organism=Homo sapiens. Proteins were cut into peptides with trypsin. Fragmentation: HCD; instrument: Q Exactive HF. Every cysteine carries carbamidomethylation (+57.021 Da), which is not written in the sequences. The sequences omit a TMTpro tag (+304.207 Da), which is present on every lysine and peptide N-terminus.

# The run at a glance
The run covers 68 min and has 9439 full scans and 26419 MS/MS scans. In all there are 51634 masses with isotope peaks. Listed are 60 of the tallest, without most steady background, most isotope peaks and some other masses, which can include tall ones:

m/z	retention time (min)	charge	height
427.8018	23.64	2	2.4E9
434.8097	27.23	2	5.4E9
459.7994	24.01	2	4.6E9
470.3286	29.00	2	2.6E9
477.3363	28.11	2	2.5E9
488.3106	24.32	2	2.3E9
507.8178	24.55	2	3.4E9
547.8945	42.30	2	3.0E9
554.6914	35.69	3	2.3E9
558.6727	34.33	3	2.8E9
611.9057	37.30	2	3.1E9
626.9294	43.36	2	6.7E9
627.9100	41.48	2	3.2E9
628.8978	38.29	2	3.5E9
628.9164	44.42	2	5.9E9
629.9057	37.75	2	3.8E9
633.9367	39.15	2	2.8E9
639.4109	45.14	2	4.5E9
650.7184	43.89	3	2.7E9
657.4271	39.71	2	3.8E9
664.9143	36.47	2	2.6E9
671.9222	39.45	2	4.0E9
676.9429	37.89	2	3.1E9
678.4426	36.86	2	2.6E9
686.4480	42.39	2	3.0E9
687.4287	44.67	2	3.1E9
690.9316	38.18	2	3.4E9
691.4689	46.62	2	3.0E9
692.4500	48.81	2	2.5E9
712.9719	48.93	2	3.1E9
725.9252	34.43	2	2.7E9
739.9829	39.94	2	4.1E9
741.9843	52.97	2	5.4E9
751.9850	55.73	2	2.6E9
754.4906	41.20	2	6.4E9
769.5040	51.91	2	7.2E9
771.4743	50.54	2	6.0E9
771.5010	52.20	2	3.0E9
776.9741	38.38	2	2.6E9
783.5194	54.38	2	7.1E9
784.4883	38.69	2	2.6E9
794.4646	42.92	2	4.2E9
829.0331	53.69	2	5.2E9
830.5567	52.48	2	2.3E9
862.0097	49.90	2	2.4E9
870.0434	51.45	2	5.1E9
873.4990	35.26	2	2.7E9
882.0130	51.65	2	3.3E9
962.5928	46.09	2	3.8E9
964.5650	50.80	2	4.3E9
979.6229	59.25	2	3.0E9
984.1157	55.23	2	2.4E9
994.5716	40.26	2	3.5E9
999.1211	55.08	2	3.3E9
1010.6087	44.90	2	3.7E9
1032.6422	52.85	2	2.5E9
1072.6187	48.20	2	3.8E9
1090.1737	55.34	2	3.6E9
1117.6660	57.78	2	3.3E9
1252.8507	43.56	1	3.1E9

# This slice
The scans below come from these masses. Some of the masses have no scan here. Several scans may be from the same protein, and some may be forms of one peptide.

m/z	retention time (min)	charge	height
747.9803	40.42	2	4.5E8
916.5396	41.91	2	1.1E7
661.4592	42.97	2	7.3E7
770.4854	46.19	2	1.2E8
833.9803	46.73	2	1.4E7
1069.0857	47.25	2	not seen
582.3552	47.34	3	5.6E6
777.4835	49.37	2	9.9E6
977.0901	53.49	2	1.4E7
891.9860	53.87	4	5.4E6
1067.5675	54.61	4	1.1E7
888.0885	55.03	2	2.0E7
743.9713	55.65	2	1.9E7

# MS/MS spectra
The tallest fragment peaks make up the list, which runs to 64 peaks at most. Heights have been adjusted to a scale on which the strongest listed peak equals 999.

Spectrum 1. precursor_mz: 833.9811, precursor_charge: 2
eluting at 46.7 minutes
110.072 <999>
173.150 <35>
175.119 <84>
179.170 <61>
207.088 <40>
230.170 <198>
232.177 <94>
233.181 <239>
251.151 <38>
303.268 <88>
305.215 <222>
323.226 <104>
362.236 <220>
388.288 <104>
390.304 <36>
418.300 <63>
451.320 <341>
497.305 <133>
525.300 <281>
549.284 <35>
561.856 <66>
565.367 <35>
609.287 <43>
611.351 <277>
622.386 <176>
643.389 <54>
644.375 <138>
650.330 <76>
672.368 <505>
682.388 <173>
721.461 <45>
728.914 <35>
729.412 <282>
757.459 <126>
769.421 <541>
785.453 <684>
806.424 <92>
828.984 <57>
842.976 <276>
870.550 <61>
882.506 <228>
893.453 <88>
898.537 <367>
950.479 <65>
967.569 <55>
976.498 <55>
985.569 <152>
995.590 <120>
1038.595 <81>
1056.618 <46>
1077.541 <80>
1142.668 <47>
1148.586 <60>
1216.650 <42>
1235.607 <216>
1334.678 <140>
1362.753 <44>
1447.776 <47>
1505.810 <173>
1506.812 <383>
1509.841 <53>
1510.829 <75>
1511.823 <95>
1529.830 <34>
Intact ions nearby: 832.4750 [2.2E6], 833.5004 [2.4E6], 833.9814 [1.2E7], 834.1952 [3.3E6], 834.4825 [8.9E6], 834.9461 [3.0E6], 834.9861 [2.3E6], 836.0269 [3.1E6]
Ranked matches:
* GYFLISACK [99%]
Peak assignments: 785.453 (b4), 769.421 (y4), 672.368 (b3), 898.537 (b5), 451.320 (y1), 525.300 (b2), 611.351 (y2), 882.506 (y5), 305.215 (intact tag), 362.236 (b1), 682.388 (y3), 985.569 (b6), 644.375 (a3), 497.305 (a2), 757.459 (a4), 995.590 (y6), 1038.595 (b7-H2O), 1142.668 (y7)

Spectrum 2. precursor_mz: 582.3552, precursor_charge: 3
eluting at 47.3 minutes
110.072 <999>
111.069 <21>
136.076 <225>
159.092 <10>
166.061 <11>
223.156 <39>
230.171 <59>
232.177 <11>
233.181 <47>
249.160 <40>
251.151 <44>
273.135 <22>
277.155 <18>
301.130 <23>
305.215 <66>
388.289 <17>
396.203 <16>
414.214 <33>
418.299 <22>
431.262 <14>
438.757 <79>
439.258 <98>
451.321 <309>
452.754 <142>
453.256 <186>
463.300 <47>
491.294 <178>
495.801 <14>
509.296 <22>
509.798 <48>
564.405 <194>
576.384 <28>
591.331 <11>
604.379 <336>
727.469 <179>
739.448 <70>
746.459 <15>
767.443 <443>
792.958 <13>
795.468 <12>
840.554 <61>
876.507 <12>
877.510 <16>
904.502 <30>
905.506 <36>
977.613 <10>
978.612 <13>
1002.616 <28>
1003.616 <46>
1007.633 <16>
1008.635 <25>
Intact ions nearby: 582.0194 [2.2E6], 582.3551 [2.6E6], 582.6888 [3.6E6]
Ranked matches:
* WLYHLYIK via the M+1 peak [99%]
Peak assignments: 110.072 (H immonium), 767.443 (b3), 604.379 (b2), 451.321 (y1), 136.076 (Y immonium), 564.405 (y2), 453.256 (b4++ M+1), 727.469 (y3), 491.294 (b1), 452.754 (b4++), 739.448 (a3), 305.215 (intact tag), 840.554 (y4), 509.798 (b5++ M+1), 463.300 (a1), 251.151 (internal HL), 249.160 (internal LY-CO), 223.156 (internal HL-CO), 905.506 (b4 M+1), 414.214 (internal LYH), 904.502 (b4), 576.384 (a2), 301.130 (internal YH), 273.135 (internal YH-CO), 509.296 (b5++), 277.155 (internal LY), 877.510 (a4 M+1), 978.612 (y5 M+1), 876.507 (a4), 159.092 (W immonium), 977.613 (y5)

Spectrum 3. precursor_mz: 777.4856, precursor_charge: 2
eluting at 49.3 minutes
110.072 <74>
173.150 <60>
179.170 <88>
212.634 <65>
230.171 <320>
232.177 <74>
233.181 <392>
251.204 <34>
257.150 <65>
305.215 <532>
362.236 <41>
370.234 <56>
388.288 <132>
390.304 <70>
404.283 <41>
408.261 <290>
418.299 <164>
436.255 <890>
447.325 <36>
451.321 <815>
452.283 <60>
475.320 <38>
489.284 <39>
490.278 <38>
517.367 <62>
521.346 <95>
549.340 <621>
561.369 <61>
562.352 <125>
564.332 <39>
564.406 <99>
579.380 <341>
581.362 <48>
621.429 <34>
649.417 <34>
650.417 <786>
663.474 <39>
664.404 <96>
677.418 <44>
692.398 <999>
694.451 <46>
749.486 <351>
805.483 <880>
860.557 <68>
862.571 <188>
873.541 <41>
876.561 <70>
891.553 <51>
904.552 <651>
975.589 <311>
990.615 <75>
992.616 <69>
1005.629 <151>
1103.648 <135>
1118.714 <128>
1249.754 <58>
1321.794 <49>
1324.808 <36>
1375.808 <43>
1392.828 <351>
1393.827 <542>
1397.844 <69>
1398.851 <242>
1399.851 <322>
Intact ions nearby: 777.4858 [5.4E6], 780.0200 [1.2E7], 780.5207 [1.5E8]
Ranked matches:
* MLE[Methyl]LVAQK [90%]
Peak assignments: 692.398 (b3), 436.255 (b1), 805.483 (b4), 451.321 (y1), 650.417 (y3), 904.552 (b5), 549.340 (b2), 305.215 (intact tag), 749.486 (y4), 579.380 (y2), 975.589 (b6), 408.261 (a1), 862.571 (y5), 1005.629 (y6), 1103.648 (b7), 1118.714 (y7), 562.352 (y2-NH3), 664.404 (a3), 521.346 (a2), 876.561 (a5), 257.150 (internal LE[Methyl]), 561.369 (y2-H2O), 370.234 (internal LE[Methyl]L)

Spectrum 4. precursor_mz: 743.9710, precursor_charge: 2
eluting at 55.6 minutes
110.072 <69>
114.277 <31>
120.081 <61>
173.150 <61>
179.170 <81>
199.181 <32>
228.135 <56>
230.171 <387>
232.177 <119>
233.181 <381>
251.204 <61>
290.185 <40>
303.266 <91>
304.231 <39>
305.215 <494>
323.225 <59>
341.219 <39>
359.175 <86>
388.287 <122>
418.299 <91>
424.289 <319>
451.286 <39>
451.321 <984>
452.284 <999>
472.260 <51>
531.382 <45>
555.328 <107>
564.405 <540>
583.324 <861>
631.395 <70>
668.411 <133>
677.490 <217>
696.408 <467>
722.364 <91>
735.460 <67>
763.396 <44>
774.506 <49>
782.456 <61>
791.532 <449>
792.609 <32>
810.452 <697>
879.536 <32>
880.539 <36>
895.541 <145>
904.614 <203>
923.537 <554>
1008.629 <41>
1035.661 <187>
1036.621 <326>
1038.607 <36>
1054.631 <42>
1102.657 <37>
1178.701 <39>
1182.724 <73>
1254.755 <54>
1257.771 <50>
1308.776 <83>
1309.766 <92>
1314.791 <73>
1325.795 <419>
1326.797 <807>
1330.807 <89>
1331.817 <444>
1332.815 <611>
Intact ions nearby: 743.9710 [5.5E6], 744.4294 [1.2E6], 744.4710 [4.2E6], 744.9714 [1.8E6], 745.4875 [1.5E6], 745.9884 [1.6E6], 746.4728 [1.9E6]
Ranked matches:
* FMINLLK [99%]
Peak assignments: 452.284 (b1), 451.321 (y1), 583.324 (b2), 810.452 (b4), 923.537 (b5), 564.405 (y2), 305.215 (intact tag), 696.408 (b3), 791.532 (y4), 1036.621 (b6), 424.289 (a1), 677.490 (y3), 904.614 (y5), 1035.661 (y6), 895.541 (a5), 668.411 (a3), 555.328 (a2), 359.175 (internal MIN), 735.460 (precursor-NH3++), 120.081 (F immonium), 782.456 (a4), 228.135 (internal IN), 472.260 (internal MINL), 774.506 (y4-NH3), 1008.629 (a6), 341.219 (internal INL)

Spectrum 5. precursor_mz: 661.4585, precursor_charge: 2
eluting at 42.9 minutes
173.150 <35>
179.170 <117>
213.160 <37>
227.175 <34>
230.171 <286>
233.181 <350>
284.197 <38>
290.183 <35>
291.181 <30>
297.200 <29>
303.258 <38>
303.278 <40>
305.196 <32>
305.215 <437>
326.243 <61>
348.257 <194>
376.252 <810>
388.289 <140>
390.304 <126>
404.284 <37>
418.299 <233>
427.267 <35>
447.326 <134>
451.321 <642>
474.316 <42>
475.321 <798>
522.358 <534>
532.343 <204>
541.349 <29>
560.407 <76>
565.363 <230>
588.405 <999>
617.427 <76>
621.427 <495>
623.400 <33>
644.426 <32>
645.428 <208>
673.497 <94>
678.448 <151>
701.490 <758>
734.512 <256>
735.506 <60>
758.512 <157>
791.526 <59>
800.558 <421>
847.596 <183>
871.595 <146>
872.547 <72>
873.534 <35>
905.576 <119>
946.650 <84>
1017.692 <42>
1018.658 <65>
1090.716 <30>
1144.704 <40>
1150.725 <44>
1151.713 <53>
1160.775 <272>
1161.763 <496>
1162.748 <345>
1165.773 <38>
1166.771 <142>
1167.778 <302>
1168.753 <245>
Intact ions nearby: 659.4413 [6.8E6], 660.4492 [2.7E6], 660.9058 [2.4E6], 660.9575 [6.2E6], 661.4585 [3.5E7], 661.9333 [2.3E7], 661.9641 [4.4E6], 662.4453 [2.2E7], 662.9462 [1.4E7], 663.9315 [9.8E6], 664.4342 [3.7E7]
Ranked matches:
* AVLIVAK [99%]
Peak assignments: 588.405 (b3), 376.252 (b1), 475.321 (b2), 701.490 (b4), 451.321 (y1), 522.358 (y2), 621.427 (y3), 305.215 (intact tag), 800.558 (b5), 734.512 (y4), 348.257 (a1), 847.596 (y5), 871.595 (b6), 447.326 (a2), 673.497 (a4), 560.407 (a3), 326.243 (internal VLI), 284.197 (internal IVA), 213.160 (internal VL), 227.175 (internal LI)

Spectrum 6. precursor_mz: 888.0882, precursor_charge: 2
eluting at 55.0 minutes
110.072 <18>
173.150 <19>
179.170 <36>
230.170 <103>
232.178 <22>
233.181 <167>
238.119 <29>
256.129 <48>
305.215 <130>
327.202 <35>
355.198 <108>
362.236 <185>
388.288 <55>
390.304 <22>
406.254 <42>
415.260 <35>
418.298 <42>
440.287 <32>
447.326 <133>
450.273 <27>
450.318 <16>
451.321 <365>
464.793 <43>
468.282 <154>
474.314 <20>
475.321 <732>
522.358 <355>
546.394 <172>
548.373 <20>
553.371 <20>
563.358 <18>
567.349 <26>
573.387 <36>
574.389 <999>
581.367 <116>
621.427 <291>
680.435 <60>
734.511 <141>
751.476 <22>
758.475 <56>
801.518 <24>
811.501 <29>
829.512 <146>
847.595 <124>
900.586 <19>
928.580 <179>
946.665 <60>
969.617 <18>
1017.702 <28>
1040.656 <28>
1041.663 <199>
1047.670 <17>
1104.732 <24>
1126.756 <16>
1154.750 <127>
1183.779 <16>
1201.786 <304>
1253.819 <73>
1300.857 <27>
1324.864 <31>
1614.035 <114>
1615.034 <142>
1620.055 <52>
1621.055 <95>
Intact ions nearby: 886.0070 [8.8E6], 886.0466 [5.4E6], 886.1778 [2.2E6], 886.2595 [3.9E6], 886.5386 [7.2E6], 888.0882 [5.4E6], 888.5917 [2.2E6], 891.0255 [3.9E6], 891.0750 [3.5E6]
Relative to scan 5, this peptide measures about 453.26 Da heavier. Shared peaks include that scan's y1, y2, y3, y4 and y5. Shifted by that mass: scan 5's b1 to 829.512 (b6 here), b2 to 928.580 (b7 here), b3 to 1041.663 (b8 here), b4 to 1154.750 (b9 here), b5 to 1253.819 (b10 here).
Ranked matches:
* GLVPSAVLIVAK [99%]
Peak assignments: 574.389 (b3), 475.321 (b2), 451.321 (y1), 522.358 (y2), 1201.786 (y9), 621.427 (y3), 1041.663 (b8), 362.236 (b1), 928.580 (b7), 546.394 (a3), 468.282 (internal PSAVL), 829.512 (b6), 734.511 (y4), 447.326 (a2), 305.215 (intact tag), 1154.750 (b9), 847.595 (y5), 581.367 (internal PSAVLI), 355.198 (internal VPSA), 1253.819 (b10), 946.665 (y6), 758.475 (b5), 256.129 (internal PSA), 1324.864 (b11), 811.501 (b6-H2O), 238.119 (internal PSA-H2O), 1017.702 (y7), 1300.857 (y10), 801.518 (a6), 1104.732 (y8), 900.586 (a7), 1126.756 (a9), 1183.779 (y9-H2O)

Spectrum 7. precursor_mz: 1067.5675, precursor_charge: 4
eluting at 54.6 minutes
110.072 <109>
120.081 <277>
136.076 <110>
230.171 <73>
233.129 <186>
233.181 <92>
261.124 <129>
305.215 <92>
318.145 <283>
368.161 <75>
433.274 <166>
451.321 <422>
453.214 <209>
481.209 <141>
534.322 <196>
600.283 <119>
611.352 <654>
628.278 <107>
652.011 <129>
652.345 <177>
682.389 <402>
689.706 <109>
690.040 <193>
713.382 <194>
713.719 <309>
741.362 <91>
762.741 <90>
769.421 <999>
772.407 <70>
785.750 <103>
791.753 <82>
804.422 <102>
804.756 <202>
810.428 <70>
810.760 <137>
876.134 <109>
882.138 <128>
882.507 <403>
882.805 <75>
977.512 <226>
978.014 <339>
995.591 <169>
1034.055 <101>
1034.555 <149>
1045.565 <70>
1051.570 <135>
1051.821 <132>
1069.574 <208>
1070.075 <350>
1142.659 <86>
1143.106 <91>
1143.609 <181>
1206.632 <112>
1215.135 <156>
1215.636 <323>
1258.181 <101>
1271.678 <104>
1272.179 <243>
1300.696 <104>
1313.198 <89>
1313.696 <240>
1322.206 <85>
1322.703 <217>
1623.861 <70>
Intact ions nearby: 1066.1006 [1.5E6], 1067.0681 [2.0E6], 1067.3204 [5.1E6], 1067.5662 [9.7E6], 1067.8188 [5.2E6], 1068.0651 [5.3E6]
Ranked matches:
* QTPLTCSGHTRPVVDLAFSGITPYGYFLISACK via the M+2 peak [99%]
Peak assignments: 769.421 (y4), 611.352 (y2), 451.321 (y1), 882.507 (y5), 682.389 (y3), 1070.075 (b17++ M+1), 978.014 (b15++ M+1), 1215.636 (b20++ M+1), 713.719 (b17+++ M+1), 318.145 (internal PYG), 120.081 (F immonium), 1272.179 (b21++ M+1), 1313.696 (b22-NH3++), 977.512 (b15++), 1322.703 (b22++ M+1), 1069.574 (b17++), 534.322 (b2), 713.382 (b17+++), 690.040 (b16+++ M+1), 233.129 (internal PY-CO), 1143.609 (b18++ M+1), 652.345 (b15+++ M+1), 995.591 (y6), 433.274 (b1), 1215.135 (b20++), 1034.555 (b16++ M+1), 481.209 (internal PYGY), 810.760 (b20+++ M+1), 261.124 (internal PY), 652.011 (b15+++), 1206.632 (b20-NH3++), 136.076 (Y immonium), 689.706 (b16+++), 110.072 (H immonium), 628.278 (internal PYGYF), 1271.678 (b21++), 1034.055 (b16++), 305.215 (intact tag), 741.362 (internal PYGYFL), 1143.106 (b18++), 1313.198 (y21++), 1142.659 (y7), 1322.206 (b22++), 368.161 (internal GYF), 772.407 (b11++), 810.428 (b20+++)

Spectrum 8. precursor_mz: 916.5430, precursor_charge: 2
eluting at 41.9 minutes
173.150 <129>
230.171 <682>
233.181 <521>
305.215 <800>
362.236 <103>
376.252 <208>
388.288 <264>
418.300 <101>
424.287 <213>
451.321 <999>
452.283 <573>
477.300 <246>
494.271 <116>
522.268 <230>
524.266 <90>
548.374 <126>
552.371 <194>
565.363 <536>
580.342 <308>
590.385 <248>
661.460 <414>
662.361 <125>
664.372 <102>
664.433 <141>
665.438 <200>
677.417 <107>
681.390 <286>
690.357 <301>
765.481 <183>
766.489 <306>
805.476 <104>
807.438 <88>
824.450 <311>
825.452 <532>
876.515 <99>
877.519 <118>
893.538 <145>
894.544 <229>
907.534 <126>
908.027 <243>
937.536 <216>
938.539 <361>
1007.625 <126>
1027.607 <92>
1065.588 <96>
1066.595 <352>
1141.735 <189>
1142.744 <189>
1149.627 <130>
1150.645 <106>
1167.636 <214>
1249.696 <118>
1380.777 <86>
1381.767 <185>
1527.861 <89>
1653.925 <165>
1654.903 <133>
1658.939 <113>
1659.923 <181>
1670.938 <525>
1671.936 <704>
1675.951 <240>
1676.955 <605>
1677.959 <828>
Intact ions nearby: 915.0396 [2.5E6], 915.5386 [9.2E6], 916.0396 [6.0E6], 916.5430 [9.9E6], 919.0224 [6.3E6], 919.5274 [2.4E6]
Ranked matches:
* ATISQFNTLTK [99%]
Peak assignments: 451.321 (y1), 305.215 (intact tag), 1066.595 (b7), 590.385 (b3), 477.300 (b2), 908.027 (precursor-NH3++), 1167.636 (b8), 376.252 (b1), 552.371 (y2), 1381.767 (b10), 1149.627 (b8-H2O), 907.534 (precursor-H2O++), 677.417 (b4), 805.476 (b5), 1027.607 (y6)

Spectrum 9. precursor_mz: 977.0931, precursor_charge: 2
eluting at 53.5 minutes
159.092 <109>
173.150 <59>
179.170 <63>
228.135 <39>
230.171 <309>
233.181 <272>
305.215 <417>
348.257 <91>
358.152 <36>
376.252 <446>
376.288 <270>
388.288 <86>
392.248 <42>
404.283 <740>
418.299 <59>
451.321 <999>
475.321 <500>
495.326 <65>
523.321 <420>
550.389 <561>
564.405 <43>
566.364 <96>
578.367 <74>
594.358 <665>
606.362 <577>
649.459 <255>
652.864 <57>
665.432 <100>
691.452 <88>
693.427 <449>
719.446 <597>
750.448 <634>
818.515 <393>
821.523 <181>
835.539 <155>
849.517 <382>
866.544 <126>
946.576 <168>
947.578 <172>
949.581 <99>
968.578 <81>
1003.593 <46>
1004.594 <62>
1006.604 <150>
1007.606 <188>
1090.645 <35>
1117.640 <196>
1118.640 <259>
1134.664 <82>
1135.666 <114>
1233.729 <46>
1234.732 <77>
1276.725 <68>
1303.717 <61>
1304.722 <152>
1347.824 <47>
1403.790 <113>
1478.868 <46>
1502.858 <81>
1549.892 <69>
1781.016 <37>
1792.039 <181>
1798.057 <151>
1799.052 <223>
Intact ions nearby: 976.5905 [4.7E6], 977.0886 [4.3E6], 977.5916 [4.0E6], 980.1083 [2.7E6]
Ranked matches:
* VAMLVQGNWVVK via the M+1 peak [99%]
Peak assignments: 451.321 (y1), 404.283 (b1), 719.446 (b4), 606.362 (b3), 550.389 (y2), 475.321 (b2), 305.215 (intact tag), 818.515 (b5), 376.288 (a1), 1118.640 (b8 M+1), 649.459 (y3), 1117.640 (b8), 1007.606 (y6 M+1), 947.578 (b6 M+1), 946.576 (b6), 835.539 (y4), 1304.722 (b9 M+1), 1006.604 (y6), 1135.666 (y7 M+1), 159.092 (W immonium), 949.581 (y5), 691.452 (a4), 1134.664 (y7), 1234.732 (y8 M+1), 578.367 (a3), 1004.594 (b7 M+1), 1303.717 (b9), 1233.729 (y8), 1003.593 (b7), 228.135 (internal VQ), 358.152 (internal GNW)

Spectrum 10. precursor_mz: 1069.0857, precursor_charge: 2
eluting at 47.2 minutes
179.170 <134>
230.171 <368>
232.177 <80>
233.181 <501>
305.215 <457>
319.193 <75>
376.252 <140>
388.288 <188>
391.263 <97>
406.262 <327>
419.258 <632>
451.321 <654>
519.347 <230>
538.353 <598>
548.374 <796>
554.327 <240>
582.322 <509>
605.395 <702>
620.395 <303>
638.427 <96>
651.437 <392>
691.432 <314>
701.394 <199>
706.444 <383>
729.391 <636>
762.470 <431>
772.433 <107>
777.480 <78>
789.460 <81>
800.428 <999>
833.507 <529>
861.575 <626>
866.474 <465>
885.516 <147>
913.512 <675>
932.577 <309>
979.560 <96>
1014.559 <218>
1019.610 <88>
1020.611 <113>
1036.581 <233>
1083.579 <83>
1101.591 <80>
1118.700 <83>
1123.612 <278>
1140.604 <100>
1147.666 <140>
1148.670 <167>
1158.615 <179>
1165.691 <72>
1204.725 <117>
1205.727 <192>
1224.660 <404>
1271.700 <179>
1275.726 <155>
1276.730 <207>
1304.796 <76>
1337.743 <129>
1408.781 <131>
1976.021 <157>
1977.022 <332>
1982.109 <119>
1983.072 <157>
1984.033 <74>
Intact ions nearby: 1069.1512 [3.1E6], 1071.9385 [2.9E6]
Ranked matches:
* NYFAITSGICTGPK [99%]
Peak assignments: 800.428 (b4), 548.374 (y2), 605.395 (y3), 913.512 (b5), 451.321 (y1), 729.391 (b3), 419.258 (b1), 582.322 (b2), 866.474 (y5), 305.215 (intact tag), 1224.660 (y9), 706.444 (y4), 1123.612 (y8), 554.327 (a2), 1036.581 (y7), 1014.559 (b6), 701.394 (a3), 1158.615 (b8), 1271.700 (b9), 885.516 (a5), 1408.781 (y11), 1337.743 (y10), 772.433 (a4), 1140.604 (b8-H2O), 391.263 (a1), 979.560 (y6), 1083.579 (b7-H2O), 1101.591 (b7)
Probable second peptide in the scan: TLTAAAVSGAQPILSK (2+), giving 519.347 (b2), 538.353 (y2), 620.395 (b3), 651.437 (y3), 691.432 (b4), 762.470 (b5), 833.507 (b6), 861.575 (y5), 932.577 (b7), 1019.610 (b8), 1147.666 (b10), 1204.725 (y9), 1275.726 (b11)

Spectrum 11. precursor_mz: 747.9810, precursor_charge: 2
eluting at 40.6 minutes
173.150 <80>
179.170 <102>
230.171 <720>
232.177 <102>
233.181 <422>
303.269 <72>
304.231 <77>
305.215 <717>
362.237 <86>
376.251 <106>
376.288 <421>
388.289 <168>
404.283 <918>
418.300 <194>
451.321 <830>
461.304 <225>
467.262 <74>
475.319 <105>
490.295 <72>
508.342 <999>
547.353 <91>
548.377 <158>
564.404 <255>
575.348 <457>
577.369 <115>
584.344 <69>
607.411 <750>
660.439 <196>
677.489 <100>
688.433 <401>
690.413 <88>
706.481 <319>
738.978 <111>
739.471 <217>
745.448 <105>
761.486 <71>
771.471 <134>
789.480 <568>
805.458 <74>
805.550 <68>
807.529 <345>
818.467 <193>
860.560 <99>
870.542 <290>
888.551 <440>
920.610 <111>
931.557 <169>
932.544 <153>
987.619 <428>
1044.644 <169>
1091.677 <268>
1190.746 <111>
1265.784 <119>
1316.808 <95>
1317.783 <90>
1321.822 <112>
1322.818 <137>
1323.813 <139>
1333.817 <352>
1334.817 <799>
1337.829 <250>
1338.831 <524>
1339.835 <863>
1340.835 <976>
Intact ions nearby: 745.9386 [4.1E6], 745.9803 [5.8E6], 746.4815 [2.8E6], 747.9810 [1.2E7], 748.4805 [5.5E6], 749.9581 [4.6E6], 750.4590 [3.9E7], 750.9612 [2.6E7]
Ranked matches:
* VGNLTVVGK [99%]
Peak assignments: 508.342 (y2), 404.283 (b1), 451.321 (y1), 607.411 (y3), 305.215 (intact tag), 789.480 (b5), 575.348 (b3), 888.551 (b6), 987.619 (b7), 376.288 (a1), 688.433 (b4), 807.529 (y5), 706.481 (y4), 870.542 (b6-H2O), 1091.677 (y8), 461.304 (b2), 739.471 (precursor-NH3++), 660.439 (a4), 1044.644 (b8), 771.471 (b5-H2O), 738.978 (precursor-H2O++), 920.610 (y6), 860.560 (a6), 547.353 (a3), 761.486 (a5)

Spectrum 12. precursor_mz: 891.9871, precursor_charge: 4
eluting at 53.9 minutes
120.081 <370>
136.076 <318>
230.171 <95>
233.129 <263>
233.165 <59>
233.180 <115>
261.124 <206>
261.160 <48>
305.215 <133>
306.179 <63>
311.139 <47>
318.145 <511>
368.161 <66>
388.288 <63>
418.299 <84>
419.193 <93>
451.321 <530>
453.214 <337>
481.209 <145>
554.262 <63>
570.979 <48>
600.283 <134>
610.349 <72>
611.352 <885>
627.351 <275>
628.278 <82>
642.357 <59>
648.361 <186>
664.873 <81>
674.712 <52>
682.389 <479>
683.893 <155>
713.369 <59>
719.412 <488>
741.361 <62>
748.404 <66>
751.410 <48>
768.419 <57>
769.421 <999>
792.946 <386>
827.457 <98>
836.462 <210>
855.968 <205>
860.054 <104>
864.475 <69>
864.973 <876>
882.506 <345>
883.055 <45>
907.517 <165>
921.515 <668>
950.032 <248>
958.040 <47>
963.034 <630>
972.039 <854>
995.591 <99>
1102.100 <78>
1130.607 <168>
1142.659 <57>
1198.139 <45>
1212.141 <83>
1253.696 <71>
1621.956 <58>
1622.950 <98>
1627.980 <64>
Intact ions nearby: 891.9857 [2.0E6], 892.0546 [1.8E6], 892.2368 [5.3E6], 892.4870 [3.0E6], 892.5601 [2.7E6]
Against scan 1, the neutral mass is about 1897.97 Da heavier. The peaks in common include scan 1's y1, y2, y3, y4, y5, y6 and y7.
Ranked matches:
* SGHTRPVVDLAFSGITPYGYFLISACK [99%]
Peak assignments: 769.421 (y4), 611.352 (y2), 864.973 (b14++), 972.039 (b16++), 921.515 (b15++), 963.034 (b16-H2O++), 451.321 (y1), 318.145 (internal PYG), 719.412 (b11++), 682.389 (y3), 792.946 (b12++), 120.081 (F immonium), 882.506 (y5), 136.076 (Y immonium), 627.351 (b9++), 233.129 (internal PY-CO), 836.462 (b13++), 261.124 (internal PY), 855.968 (b14-H2O++), 648.361 (b16+++), 1130.607 (b19++), 683.893 (b10++), 481.209 (internal PYGY), 305.215 (intact tag), 995.591 (y6), 827.457 (b13-H2O++), 419.193 (internal TPYG), 1212.141 (b20++), 628.278 (internal PYGYF), 1102.100 (b18++), 1253.696 (b9), 368.161 (internal GYF), 306.179 (y2++), 741.361 (internal PYGYFL), 233.165 (internal FL-CO), 1142.659 (y7), 261.160 (internal FL), 751.410 (y4-H2O), 311.139 (internal YF)

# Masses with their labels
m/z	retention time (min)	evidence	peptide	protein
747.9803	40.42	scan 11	VGNLTVVGK	GOT1
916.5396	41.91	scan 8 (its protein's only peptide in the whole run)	ATISQFNTLTK	RGL1 (rests on one peptide)
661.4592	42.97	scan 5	AVLIVAK	UBXN1
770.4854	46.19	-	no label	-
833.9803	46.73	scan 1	GYFLISACK	STRAP
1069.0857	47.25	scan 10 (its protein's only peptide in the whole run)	NYFAITSGICTGPK	FIGNL1 (rests on one peptide)
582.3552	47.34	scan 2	WLYHLYIK via the M+1 peak	VAC14
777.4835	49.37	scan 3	MLE[Methyl]LVAQK	UBXN1
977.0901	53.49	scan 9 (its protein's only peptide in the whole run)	VAMLVQGNWVVK via the M+1 peak	POLR3E (rests on one peptide)
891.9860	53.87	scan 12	SGHTRPVVDLAFSGITPYGYFLISACK	STRAP
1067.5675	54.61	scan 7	QTPLTCSGHTRPVVDLAFSGITPYGYFLISACK via the M+2 peak	STRAP
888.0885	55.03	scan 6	GLVPSAVLIVAK	UBXN1
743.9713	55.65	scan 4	FMINLLK	VAC14

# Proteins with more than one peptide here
- Scans 1, 7 and 12: 3 peptides of Serine-threonine kinase receptor-associated protein (STRAP, Q9Y3F4). These scans cover residues 5-37 of its 350 residues.
- Scans 2 and 4: 2 peptides of Protein VAC14 homolog (VAC14, Q08AM6). These scans cover residues 424-431 and 530-536 of its 782 residues.
- Scans 3, 5 and 6: 3 peptides of UBX domain-containing protein 1 (UBXN1, Q04323). These scans cover residues 98-105 and 282-293 of its 297 residues.